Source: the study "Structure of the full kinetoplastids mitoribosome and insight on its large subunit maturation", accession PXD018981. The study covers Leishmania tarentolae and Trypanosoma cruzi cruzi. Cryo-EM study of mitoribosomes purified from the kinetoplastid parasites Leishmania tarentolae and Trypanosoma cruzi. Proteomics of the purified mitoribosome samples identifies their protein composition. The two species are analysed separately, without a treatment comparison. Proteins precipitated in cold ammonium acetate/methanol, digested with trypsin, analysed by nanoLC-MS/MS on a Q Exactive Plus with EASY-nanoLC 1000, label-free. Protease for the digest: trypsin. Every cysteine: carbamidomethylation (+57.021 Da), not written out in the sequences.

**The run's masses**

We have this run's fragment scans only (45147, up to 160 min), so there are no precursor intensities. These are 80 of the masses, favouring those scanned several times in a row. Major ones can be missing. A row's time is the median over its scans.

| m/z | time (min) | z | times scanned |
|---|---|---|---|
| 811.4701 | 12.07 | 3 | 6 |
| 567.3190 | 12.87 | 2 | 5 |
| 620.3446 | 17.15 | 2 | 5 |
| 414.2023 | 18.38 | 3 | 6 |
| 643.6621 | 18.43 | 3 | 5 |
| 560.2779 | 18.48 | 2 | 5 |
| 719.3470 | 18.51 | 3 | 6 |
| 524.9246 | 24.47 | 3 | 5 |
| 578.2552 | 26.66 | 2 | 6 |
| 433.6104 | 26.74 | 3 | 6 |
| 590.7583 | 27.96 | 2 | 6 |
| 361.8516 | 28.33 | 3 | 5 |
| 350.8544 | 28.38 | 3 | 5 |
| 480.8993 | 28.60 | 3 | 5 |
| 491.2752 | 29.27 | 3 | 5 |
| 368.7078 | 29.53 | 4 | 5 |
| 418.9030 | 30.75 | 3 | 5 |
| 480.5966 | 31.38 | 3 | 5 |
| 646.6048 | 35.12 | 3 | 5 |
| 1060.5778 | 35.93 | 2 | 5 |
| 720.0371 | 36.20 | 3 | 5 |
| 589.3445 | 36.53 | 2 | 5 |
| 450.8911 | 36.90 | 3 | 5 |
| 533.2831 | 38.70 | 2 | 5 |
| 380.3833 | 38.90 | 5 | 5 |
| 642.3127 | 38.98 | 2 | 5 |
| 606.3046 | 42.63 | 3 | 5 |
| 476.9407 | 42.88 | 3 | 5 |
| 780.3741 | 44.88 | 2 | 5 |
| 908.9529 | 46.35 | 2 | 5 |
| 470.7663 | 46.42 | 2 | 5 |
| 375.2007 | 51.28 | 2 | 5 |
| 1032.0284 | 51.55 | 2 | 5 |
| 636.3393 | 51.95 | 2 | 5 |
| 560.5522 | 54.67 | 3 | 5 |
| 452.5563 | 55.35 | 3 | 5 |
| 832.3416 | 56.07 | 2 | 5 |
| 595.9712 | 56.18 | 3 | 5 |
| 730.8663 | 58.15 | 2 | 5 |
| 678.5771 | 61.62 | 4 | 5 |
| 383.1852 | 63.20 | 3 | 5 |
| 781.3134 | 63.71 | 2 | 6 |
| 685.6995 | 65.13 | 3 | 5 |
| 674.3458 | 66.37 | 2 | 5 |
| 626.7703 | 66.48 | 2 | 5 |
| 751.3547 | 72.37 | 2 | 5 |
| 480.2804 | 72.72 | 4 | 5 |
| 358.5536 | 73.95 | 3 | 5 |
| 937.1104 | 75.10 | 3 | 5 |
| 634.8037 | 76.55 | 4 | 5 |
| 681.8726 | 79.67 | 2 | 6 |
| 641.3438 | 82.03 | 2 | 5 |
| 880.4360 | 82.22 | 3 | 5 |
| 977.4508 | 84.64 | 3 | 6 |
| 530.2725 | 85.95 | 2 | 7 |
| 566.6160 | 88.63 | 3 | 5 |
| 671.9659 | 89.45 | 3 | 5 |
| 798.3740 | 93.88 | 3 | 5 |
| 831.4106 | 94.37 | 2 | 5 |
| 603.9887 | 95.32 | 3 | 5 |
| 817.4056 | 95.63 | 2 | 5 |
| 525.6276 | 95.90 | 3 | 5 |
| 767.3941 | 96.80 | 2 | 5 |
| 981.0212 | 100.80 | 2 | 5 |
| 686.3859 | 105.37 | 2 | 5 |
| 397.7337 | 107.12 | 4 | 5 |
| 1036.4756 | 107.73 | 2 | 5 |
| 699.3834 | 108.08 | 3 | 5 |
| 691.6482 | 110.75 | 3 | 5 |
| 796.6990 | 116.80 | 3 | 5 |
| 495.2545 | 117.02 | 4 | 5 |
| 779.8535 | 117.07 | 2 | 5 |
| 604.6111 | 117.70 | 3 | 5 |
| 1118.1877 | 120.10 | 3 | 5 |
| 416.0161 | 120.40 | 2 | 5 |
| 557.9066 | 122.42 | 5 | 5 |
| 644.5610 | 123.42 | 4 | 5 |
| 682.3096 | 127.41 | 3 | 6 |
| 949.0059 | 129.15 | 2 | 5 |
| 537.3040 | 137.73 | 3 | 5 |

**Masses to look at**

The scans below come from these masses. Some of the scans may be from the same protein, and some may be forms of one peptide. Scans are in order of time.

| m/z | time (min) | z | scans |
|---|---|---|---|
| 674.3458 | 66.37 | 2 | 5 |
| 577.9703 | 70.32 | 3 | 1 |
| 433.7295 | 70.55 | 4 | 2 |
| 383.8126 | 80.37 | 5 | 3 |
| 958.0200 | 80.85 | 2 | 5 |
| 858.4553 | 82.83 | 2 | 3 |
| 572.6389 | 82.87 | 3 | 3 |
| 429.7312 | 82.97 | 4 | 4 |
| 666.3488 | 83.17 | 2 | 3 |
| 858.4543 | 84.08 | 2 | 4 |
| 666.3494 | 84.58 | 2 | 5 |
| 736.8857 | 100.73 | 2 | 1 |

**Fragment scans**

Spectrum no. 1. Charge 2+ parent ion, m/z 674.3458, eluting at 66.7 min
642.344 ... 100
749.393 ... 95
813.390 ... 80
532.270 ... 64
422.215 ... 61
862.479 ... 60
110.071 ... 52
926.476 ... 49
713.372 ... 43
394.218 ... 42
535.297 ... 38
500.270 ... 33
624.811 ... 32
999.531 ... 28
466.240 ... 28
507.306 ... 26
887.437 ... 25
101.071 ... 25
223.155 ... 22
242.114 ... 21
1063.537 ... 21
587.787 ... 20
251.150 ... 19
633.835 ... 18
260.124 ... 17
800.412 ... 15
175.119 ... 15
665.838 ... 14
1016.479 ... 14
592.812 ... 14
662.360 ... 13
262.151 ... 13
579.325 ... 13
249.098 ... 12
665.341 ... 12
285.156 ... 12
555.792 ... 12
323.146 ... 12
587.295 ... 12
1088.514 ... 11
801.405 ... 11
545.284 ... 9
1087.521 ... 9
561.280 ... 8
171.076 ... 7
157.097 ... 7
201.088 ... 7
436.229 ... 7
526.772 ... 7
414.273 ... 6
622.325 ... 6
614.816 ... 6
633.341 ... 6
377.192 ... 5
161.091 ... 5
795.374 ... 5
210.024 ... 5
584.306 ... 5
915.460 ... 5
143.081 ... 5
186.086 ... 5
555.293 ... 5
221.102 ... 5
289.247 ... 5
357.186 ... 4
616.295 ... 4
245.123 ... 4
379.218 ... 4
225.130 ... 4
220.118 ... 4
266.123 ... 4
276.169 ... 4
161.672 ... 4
Fragment matches: immonium Q (101.071); immonium H (110.071); b2 (157.097); y1 (175.119); internal GQ (186.086); internal HI-CO (223.155); y2-NH3 (245.123); internal HI (251.150); y2 (262.151); internal QH (266.123); b3 (285.156); internal GQH (323.146); a4 (394.218); b4 (422.215); internal GQHI (436.229); y4 (466.240); y9-CH4SO(2+) (500.270); a5 (507.306); y9(2+) (532.270); b5 (535.297); y5 (579.325); b11(2+) (587.295); y10-NH3(2+) (587.787); y11-CH4SO(2+) (592.812); y11-NH3(2+) (616.295); b6 (622.325); y11(2+) (624.811); precursor-CH4SO(2+) (642.344); y6-CH4SO (662.360); precursor-H2O(2+) (665.341); precursor-NH3(2+) (665.838); y7-CH4SO (749.393); y7-H2O (795.374); y7 (813.390); y8-CH4SO (862.479); y8 (926.476); y9-CH4SO (999.531); y9 (1063.537)
Suggested sequence: VGQHISM[+15.9949]IGFSR
Estimated confidence: 0.99

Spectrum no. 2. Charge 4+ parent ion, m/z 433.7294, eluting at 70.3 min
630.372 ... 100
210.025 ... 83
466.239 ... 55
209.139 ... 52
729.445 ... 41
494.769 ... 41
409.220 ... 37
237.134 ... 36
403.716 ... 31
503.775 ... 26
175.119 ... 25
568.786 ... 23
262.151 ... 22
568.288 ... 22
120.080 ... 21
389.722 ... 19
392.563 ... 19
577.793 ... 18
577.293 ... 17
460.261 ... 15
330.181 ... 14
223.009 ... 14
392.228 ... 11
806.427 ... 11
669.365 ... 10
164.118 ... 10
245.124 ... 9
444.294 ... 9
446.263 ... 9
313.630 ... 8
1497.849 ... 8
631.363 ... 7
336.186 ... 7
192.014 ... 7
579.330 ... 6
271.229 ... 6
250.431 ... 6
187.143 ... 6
Compared with scan 1, this peptide measures about 384.21 Da heavier. Shared peaks include scan 1's y1, y2, y4 and y5. Shifted by that mass: scan 1's b3 to 669.365 (b6 here), b4 to 806.427 (b7 here).
Fragment matches: immonium F (120.080); y1 (175.119); y2-NH3 (245.124); y2 (262.151); b9(3+) (336.186); b7(2+) (403.716); y3 (409.220); b8(2+) (460.261); y4 (466.239); b9-H2O(2+) (494.769); b9(2+) (503.775); b10-H2O(2+) (568.288); b10-H2O(2+) isotope (568.786); b10(2+) (577.293); b10(2+) isotope (577.793); y5 (579.330); b6 (669.365); b7 (806.427)
Suggested sequence: VERVGQHISM[+15.9949]IGFSR
Estimated confidence: 0.99

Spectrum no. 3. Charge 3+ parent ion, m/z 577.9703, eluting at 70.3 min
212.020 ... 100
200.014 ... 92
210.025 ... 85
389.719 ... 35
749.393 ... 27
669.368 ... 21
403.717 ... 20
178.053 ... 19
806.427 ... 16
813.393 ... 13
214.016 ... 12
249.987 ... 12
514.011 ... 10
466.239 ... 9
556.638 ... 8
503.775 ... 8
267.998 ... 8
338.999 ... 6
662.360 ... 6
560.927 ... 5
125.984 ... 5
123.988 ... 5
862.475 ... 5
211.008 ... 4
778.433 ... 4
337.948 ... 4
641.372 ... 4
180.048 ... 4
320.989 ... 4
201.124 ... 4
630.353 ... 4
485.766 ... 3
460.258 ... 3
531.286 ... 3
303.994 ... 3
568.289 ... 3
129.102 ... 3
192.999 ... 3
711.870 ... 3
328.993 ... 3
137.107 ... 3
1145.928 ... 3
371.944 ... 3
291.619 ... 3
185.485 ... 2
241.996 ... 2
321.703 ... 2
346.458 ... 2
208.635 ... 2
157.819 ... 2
The same neutral mass as scan 2, in a different charge state and at about the same time. Shared peaks include that scan's b6, b7, b7(2+), b8(2+), b9(2+) and y4.
Fragment matches: a2 (201.124); b7(2+) (403.717); b8(2+) (460.258); y4 (466.239); b9(2+) (503.775); precursor-CH4SO(3+) (556.638); b10-H2O(2+) (568.289); a6 (641.372); y6-CH4SO (662.360); b6 (669.368); y7-CH4SO (749.393); a7 (778.433); b7 (806.427); y7 (813.393); y8-CH4SO (862.475)
Suggested sequence: VERVGQHISM[+15.9949]IGFSR
Estimated confidence: 0.90

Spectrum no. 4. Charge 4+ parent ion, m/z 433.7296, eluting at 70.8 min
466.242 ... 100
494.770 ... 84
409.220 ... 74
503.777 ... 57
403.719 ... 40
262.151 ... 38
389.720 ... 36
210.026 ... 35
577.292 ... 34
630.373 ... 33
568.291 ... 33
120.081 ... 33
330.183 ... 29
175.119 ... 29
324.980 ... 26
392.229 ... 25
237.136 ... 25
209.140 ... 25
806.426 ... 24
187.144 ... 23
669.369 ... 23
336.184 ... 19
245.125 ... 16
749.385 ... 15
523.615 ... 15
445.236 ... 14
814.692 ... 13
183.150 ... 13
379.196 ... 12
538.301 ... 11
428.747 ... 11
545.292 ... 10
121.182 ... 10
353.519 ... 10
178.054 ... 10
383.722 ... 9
The same neutral mass as scan 3, in a different charge state. Recurring here: scan 3's b6, b7, b7(2+), b9(2+) and y4.
Fragment matches: immonium F (120.081); y1 (175.119); y2-NH3 (245.125); y2 (262.151); b9(3+) (336.184); b7(2+) (403.719); y3 (409.220); y4 (466.242); b9-H2O(2+) (494.770); b9(2+) (503.777); b10-H2O(2+) (568.291); b10(2+) (577.292); b6 (669.369); b7 (806.426)
Suggested sequence: VERVGQHISM[+15.9949]IGFSR
Estimated confidence: 0.99

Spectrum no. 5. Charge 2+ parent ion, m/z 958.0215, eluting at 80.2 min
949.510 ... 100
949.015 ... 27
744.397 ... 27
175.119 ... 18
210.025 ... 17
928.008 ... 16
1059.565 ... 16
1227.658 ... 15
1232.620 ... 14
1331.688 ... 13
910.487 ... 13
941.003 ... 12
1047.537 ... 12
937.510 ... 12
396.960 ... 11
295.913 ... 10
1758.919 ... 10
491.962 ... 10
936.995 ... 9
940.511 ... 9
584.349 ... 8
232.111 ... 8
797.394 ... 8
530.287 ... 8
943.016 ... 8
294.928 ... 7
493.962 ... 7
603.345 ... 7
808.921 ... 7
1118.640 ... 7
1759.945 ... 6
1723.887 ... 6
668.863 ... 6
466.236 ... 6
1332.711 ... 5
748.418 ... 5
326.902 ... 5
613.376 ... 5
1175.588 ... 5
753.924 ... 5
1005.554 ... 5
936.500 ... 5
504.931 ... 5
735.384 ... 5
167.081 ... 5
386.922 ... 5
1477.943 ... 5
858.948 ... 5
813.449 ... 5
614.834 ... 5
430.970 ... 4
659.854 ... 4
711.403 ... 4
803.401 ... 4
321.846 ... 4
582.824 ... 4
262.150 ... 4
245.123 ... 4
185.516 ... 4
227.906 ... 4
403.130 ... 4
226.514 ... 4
Relative to scan 4, this peptide measures about 183.14 Da heavier. The peaks in common include that scan's y1, y2 and y4. Shifted by that mass, divided by the ion's charge: scan 4's b10(2+) to 668.863 (b12(2+) here).
Fragment matches: y1 (175.119); y2-NH3 (245.123); y2 (262.150); y4 (466.236); b5 (584.349); b11(2+) (603.345); b12-H2O(2+) (659.854); b12(2+) (668.863); y13-H2O(2+) (735.384); y13(2+) (744.397); b14(2+) (753.924); y7 (797.394); y14(2+) (808.921); y8 (910.487); precursor-H2O(2+) (949.015); precursor-NH3(2+) (949.510); b9 (1005.554); y9 (1047.537); b10 (1118.640); y10 (1175.588); y11 (1232.620); y12 (1331.688); b16-NH3 (1723.887)
Suggested sequence: AKVERVGQHISMIGFSR
Estimated confidence: 0.99

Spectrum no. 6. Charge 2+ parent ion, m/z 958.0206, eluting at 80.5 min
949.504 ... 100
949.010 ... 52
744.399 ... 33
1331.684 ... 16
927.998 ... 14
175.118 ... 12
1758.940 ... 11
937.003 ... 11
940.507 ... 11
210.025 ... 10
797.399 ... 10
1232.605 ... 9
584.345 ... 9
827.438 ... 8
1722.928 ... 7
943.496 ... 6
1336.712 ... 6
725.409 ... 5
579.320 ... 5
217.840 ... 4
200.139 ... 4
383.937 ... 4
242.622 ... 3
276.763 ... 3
Same precursor as scan 5 and at about the same time. The peaks in common include that scan's b5, y1, y7, y11, y12 and y13(2+).
Fragment matches: y1 (175.118); b2 (200.139); y5 (579.320); b5 (584.345); b13(2+) (725.409); y13(2+) (744.399); y7 (797.399); b15(2+) (827.438); precursor-H2O(2+) (949.010); precursor-NH3(2+) (949.504); y11 (1232.605); y12 (1331.684); b12 (1336.712); b16-H2O (1722.928)
Suggested sequence: AKVERVGQHISMIGFSR
Estimated confidence: 0.99

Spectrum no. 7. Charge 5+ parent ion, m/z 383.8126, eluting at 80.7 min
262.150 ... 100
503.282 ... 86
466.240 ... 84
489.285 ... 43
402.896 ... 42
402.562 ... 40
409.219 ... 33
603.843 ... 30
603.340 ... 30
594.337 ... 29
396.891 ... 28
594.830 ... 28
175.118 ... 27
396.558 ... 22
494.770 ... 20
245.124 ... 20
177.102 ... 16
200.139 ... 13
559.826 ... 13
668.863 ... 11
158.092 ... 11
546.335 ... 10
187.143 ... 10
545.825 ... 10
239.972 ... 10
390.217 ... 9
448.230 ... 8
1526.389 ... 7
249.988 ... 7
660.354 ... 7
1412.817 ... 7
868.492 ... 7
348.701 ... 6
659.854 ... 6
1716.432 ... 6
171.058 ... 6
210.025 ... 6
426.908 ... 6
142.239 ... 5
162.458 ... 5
Same neutral mass as scan 5, in a different charge state. Recurring here: scan 5's b11(2+), b12(2+), y1, y2 and y4.
Fragment matches: y1-NH3 (158.092); y1 (175.118); b2 (200.139); y2-NH3 (245.124); y2 (262.150); b11(3+) (402.562); b11(3+) isotope (402.896); y3 (409.219); y4-H2O (448.230); y4 (466.240); b9-NH3(2+) (494.770); b9(2+) (503.282); b10(2+) (559.826); b11-H2O(2+) (594.337); b11-NH3(2+) (594.830); b11(2+) (603.340); b11(2+) isotope (603.843); b12-H2O(2+) (659.854); b12-H2O(2+) isotope (660.354); b12(2+) (668.863); b8 (868.492)
Suggested sequence: AKVERVGQHISMIGFSR
Estimated confidence: 0.99

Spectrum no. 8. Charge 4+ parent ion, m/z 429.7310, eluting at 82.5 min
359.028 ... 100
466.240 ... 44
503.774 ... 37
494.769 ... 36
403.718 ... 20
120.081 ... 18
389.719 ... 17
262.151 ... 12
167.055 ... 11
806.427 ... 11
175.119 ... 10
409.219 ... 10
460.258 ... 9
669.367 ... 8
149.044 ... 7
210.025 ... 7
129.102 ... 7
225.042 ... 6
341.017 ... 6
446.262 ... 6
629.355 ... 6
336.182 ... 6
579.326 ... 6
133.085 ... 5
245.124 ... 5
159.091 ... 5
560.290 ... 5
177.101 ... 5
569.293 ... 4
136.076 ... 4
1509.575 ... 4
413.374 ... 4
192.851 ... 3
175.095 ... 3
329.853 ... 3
Relative to scan 2, the neutral mass is about 15.99 Da lighter. The peaks in common include scan 2's b8(2+), b9(2+), b9(3+), y1, y2, y3, y4 and y5. Moved by the same mass, divided by the ion's charge: that scan's b10(2+) to 569.293.
Fragment matches: immonium F (120.081); y1 (175.119); y2-NH3 (245.124); y2 (262.151); b9(3+) (336.182); b7(2+) (403.718); y3 (409.219); b8(2+) (460.258); y4 (466.240); b9-H2O(2+) (494.769); b9(2+) (503.774); b10-H2O(2+) (560.290); b10(2+) (569.293); y5 (579.326); b6 (669.367); b7 (806.427)
Suggested sequence: VERVGQHISMIGFSR
Estimated confidence: 0.99

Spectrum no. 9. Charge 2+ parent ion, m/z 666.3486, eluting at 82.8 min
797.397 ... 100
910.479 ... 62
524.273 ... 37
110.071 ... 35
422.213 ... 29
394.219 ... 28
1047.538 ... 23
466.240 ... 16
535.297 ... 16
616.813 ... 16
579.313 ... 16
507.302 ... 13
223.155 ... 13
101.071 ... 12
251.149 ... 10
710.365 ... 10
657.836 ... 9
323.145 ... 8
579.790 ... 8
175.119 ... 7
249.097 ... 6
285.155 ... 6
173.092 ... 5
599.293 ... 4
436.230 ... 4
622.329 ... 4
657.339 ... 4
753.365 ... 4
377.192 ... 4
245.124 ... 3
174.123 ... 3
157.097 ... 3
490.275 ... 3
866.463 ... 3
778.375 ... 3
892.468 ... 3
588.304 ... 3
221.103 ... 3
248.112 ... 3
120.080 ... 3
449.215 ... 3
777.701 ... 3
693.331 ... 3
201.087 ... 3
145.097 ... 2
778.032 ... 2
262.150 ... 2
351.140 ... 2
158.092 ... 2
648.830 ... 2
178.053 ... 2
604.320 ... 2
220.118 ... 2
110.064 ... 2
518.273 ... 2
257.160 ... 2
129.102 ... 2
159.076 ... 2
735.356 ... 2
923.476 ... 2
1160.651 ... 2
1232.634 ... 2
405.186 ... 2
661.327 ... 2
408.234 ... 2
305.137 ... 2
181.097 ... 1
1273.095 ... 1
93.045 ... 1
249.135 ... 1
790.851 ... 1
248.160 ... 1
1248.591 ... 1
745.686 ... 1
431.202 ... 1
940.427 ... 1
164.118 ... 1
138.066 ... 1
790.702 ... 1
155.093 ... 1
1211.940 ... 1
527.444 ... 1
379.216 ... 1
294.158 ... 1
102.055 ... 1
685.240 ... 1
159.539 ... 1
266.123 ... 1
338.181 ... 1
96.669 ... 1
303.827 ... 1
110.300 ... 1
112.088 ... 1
Against scan 1, the neutral mass is about 15.99 Da lighter. The peaks in common include that scan's b2, b3, b4, b5, b6, y1, y2 and y4. Moved by the same mass, divided by the ion's charge: scan 1's y7 to 797.397, y8 to 910.479, y9 to 1047.538, y9(2+) to 524.273, y11(2+) to 616.813.
Fragment matches: immonium Q (101.071); immonium H (110.071); immonium R-NH3 (112.088); immonium F (120.080); a2 (129.102); b2 (157.097); y1-NH3 (158.092); y1 (175.119); internal HI-CO (223.155); y2-NH3 (245.124); internal HI (251.149); a3 (257.160); y2 (262.150); internal QH (266.123); b3 (285.155); internal GQH (323.145); internal HIS (338.181); b7(2+) (377.192); a4 (394.219); b4-NH3 (405.186); b4 (422.213); internal GQHI (436.230); y4-NH3 (449.215); y4 (466.240); a5 (507.302); b5-NH3 (518.273); y9(2+) (524.273); b5 (535.297); y10-NH3(2+) (579.790); y10(2+) (588.304); b6-H2O (604.320); y11(2+) (616.813); b6 (622.329); precursor-H2O(2+) (657.339); precursor-NH3(2+) (657.836); y6-NH3 (693.331); y6 (710.365); b7-H2O (735.356); b7 (753.365); y7 (797.397); b8 (866.463); y8-H2O (892.468); y8 (910.479); b9 (923.476); y9 (1047.538)
Suggested sequence: VGQHISMIGFSR
Estimated confidence: 0.99

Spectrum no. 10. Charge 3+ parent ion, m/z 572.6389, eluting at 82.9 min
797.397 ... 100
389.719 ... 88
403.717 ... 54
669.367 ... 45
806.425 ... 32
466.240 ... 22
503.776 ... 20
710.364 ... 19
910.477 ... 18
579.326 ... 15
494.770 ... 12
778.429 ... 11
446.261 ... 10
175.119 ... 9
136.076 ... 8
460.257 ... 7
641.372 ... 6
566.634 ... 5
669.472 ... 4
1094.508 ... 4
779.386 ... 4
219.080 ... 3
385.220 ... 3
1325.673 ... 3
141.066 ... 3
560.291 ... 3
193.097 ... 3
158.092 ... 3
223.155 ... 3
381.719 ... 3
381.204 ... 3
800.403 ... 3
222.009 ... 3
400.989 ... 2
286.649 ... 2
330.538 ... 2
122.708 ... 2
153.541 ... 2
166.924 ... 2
Same neutral mass as scan 8, in a different charge state and at about the same time. Recurring here: scan 8's b6, b7, b7(2+), b8(2+), b9(2+), y1, y4 and y5.
Fragment matches: y1-NH3 (158.092); y1 (175.119); internal SM (219.080); b3 (385.220); b7(2+) (403.717); b8(2+) (460.257); y4 (466.240); b9-H2O(2+) (494.770); b9(2+) (503.776); b10-H2O(2+) (560.291); precursor-H2O(3+) (566.634); y5 (579.326); a6 (641.372); b6 (669.367); y6 (710.364); a7 (778.429); y7-H2O (779.386); y7 (797.397); y14-NH3(2+) (800.403); b7 (806.425); y8 (910.477)
Suggested sequence: VERVGQHISMIGFSR
Estimated confidence: 0.99

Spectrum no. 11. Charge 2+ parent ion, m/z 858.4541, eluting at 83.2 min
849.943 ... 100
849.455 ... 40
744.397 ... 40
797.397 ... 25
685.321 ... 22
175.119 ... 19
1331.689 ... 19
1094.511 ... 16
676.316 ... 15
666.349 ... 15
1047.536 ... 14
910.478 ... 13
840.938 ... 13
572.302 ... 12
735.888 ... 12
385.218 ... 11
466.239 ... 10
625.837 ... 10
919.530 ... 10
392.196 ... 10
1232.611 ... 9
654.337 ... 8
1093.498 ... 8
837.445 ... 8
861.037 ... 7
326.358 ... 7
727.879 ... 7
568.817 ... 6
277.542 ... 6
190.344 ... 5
Same neutral mass as scan 10, at another charge and at about the same time. The peaks in common include that scan's b3, y1, y4, y7 and y8.
Fragment matches: y1 (175.119); b3 (385.218); y3-NH3 (392.196); y4 (466.239); b11(2+) (625.837); b12(2+) (654.337); y12(2+) (666.349); b13(2+) (727.879); y13-NH3(2+) (735.888); y13(2+) (744.397); y7 (797.397); precursor-H2O(2+) (849.455); precursor-NH3(2+) (849.943); y8 (910.478); y9 (1047.536); y11 (1232.611); y12 (1331.689)
Suggested sequence: VERVGQHISMIGFSR
Estimated confidence: 0.99

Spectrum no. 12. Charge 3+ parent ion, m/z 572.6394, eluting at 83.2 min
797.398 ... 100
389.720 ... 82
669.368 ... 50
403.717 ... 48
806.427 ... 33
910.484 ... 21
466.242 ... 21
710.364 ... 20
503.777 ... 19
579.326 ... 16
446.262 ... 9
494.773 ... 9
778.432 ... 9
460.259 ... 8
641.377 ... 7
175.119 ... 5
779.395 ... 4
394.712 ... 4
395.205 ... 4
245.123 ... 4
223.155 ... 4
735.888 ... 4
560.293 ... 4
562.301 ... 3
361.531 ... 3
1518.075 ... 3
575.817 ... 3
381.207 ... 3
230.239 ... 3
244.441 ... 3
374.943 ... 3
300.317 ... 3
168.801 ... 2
Same neutral mass as scan 8, in a different charge state. Recurring here: scan 8's b6, b7, b7(2+), b8(2+), b9(2+), y1, y4 and y5.
Fragment matches: y1 (175.119); y2-NH3 (245.123); b7-H2O(2+) (394.712); b7-NH3(2+) (395.205); b7(2+) (403.717); b8(2+) (460.259); y4 (466.242); b9-H2O(2+) (494.773); b9(2+) (503.777); b10-H2O(2+) (560.293); y5-NH3 (562.301); y5 (579.326); a6 (641.377); b6 (669.368); y6 (710.364); y13-NH3(2+) (735.888); a7 (778.432); y7-H2O (779.395); y7 (797.398); b7 (806.427); y8 (910.484)
Suggested sequence: VERVGQHISMIGFSR
Estimated confidence: 0.99

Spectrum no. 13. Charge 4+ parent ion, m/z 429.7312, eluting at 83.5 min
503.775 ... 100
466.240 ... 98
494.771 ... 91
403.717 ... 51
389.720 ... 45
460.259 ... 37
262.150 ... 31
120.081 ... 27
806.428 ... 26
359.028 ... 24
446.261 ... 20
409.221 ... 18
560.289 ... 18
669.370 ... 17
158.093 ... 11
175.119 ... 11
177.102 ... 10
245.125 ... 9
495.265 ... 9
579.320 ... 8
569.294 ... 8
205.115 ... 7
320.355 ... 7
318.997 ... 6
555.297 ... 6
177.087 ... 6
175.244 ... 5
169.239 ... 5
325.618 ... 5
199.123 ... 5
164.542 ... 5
Same neutral mass as scan 12, in a different charge state and at about the same time. The peaks in common include scan 12's b6, b7, b7(2+), b8(2+), b9(2+), y1, y4 and y5.
Fragment matches: immonium F (120.081); y1-NH3 (158.093); y1 (175.119); y3(2+) (205.115); y2-NH3 (245.125); y2 (262.150); b7(2+) (403.717); y3 (409.221); b8(2+) (460.259); y4 (466.240); b9-H2O(2+) (494.771); b9-NH3(2+) (495.265); b9(2+) (503.775); b10-H2O(2+) (560.289); b10(2+) (569.294); y5 (579.320); b6 (669.370); b7 (806.428)
Suggested sequence: VERVGQHISMIGFSR
Estimated confidence: 0.99

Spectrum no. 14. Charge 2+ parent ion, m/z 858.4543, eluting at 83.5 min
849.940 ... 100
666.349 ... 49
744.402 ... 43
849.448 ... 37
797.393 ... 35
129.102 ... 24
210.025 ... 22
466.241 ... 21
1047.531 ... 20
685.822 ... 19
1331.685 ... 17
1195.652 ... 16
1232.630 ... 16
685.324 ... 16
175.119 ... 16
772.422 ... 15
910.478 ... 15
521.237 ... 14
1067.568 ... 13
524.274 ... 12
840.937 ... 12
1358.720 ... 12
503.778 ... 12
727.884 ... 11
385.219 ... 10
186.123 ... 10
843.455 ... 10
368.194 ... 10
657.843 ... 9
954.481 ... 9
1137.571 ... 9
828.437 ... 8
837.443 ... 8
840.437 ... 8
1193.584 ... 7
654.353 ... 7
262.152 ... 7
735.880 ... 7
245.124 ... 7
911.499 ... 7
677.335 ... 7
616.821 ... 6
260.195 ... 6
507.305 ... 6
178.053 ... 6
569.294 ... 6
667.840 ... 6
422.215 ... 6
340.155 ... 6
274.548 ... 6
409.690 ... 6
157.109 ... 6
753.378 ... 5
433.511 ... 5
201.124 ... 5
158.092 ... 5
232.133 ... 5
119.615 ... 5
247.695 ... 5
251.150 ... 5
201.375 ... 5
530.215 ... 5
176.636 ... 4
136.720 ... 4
Same precursor as scan 11 and at about the same time. The peaks in common include scan 11's y4, y7, y8, y9, y11, y12, y12(2+) and y13(2+).
Fragment matches: y1-H2O (157.109); y1-NH3 (158.092); y1 (175.119); a2 (201.124); y2-NH3 (245.124); internal HI (251.150); y2 (262.152); b3-NH3 (368.194); b3 (385.219); internal VGQH (422.215); y4 (466.241); b9(2+) (503.778); y9(2+) (524.274); b10(2+) (569.294); y11(2+) (616.821); b12(2+) (654.353); y12-NH3(2+) (657.843); y12(2+) (666.349); b13(2+) (727.884); y13-NH3(2+) (735.880); y13(2+) (744.402); y7 (797.393); precursor-H2O(2+) (849.448); precursor-NH3(2+) (849.940); y8 (910.478); y9 (1047.531); b10 (1137.571); y11 (1232.630); y12 (1331.685)
Suggested sequence: VERVGQHISMIGFSR
Estimated confidence: 0.99

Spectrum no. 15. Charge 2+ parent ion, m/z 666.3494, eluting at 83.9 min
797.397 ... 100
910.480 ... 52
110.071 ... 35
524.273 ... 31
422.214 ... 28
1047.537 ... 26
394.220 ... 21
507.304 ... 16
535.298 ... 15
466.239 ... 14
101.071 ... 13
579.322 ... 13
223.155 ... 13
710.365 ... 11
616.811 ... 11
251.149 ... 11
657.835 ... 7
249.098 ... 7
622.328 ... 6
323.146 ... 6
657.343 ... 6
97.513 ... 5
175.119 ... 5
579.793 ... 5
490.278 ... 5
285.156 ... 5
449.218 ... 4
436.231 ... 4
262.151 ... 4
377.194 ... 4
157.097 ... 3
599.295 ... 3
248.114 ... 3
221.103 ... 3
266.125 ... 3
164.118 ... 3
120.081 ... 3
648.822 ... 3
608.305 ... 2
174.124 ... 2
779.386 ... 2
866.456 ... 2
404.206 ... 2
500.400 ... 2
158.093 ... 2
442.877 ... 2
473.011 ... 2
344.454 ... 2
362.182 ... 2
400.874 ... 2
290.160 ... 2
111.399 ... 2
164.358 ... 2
The same precursor as scan 9. The peaks in common include that scan's y2, y4, y6, y7, y8, y9, y9(2+) and y11(2+).
Fragment matches: immonium Q (101.071); immonium H (110.071); immonium F (120.081); b2 (157.097); y1-NH3 (158.093); y1 (175.119); internal HI-CO (223.155); internal HI (251.149); y2 (262.151); internal QH (266.125); b3 (285.156); internal GQH (323.146); a4 (394.220); b4-H2O (404.206); b4 (422.214); internal GQHI (436.231); y4-NH3 (449.218); y4 (466.239); a5 (507.304); y9(2+) (524.273); b5 (535.298); y5 (579.322); y10-NH3(2+) (579.793); y11-NH3(2+) (608.305); y11(2+) (616.811); b6 (622.328); precursor-H2O(2+) (657.343); precursor-NH3(2+) (657.835); y6 (710.365); y7-H2O (779.386); y7 (797.397); b8 (866.456); y8 (910.480); y9 (1047.537)
Suggested sequence: VGQHISMIGFSR
Estimated confidence: 0.99

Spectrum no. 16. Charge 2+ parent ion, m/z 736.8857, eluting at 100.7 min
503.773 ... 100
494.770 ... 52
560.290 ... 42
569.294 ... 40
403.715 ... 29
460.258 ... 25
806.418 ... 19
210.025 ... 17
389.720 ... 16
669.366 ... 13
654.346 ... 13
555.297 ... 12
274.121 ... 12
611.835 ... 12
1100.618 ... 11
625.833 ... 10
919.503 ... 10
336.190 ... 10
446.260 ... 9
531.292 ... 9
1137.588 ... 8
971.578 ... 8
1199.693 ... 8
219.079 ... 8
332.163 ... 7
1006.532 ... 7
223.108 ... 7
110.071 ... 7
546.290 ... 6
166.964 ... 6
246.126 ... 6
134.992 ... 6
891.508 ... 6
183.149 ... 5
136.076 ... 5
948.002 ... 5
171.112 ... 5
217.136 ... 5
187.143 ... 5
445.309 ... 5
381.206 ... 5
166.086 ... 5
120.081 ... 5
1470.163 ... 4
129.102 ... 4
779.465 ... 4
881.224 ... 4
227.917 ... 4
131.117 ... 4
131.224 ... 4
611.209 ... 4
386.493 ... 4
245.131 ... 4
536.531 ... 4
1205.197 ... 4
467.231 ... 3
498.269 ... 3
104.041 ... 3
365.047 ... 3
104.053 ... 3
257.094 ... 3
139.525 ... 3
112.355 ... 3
Relative to scan 11, the neutral mass is about 243.14 Da lighter. The peaks in common include that scan's b11(2+) and b12(2+). Shifted by that mass: scan 11's y4 to 223.108 (y2 here).
Fragment matches: immonium M (104.053); immonium H (110.071); immonium F (120.081); y1 (166.086); internal IG (171.112); internal MI-CO (217.136); internal SM (219.079); y2 (223.108); internal MI (245.131); internal ISM (332.163); y3 (336.190); b7(2+) (403.715); b8(2+) (460.258); y4 (467.231); b9-H2O(2+) (494.770); b9(2+) (503.773); b10-H2O(2+) (560.290); b10(2+) (569.294); b11(2+) (625.833); b12(2+) (654.346); b6 (669.366); b7 (806.418); a8 (891.508); b8 (919.503); b9 (1006.532); b10 (1137.588)
Suggested sequence: VERVGQHISMIGF
Estimated confidence: 0.99

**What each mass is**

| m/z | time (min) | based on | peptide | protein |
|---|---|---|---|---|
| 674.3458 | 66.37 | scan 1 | VGQHISM[+15.9949]IGFSR | Pyruvate dehydrogenase E1 component subunit beta (A0A2V2XA32) |
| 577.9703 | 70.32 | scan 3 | VERVGQHISM[+15.9949]IGFSR | Pyruvate dehydrogenase E1 component subunit beta (A0A2V2XA32) |
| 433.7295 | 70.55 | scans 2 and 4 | VERVGQHISM[+15.9949]IGFSR | Pyruvate dehydrogenase E1 component subunit beta (A0A2V2XA32) |
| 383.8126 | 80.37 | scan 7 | AKVERVGQHISMIGFSR | Pyruvate dehydrogenase E1 component subunit beta (A0A2V2XA32) |
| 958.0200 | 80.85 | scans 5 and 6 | AKVERVGQHISMIGFSR | Pyruvate dehydrogenase E1 component subunit beta (A0A2V2XA32) |
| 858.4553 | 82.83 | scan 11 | VERVGQHISMIGFSR | Pyruvate dehydrogenase E1 component subunit beta (A0A2V2XA32) |
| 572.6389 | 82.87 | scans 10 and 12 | VERVGQHISMIGFSR | Pyruvate dehydrogenase E1 component subunit beta (A0A2V2XA32) |
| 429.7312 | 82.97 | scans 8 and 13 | VERVGQHISMIGFSR | Pyruvate dehydrogenase E1 component subunit beta (A0A2V2XA32) |
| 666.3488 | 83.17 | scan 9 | VGQHISMIGFSR | Pyruvate dehydrogenase E1 component subunit beta (A0A2V2XA32) |
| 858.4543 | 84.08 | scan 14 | VERVGQHISMIGFSR | Pyruvate dehydrogenase E1 component subunit beta (A0A2V2XA32) |
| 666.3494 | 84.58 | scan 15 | VGQHISMIGFSR | Pyruvate dehydrogenase E1 component subunit beta (A0A2V2XA32) |
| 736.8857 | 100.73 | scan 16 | VERVGQHISMIGF | Pyruvate dehydrogenase E1 component subunit beta (A0A2V2XA32) |

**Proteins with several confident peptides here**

- Scans 1, 2, 3, 4, 5, 6, 7, 8, 9, 10, 11, 12, 13, 14, 15 and 16: 4 peptides of Pyruvate dehydrogenase E1 component subunit beta (C3747_20g79, A0A2V2XA32, Trypanosoma cruzi). These scans cover residues 217-233 of its 347 residues.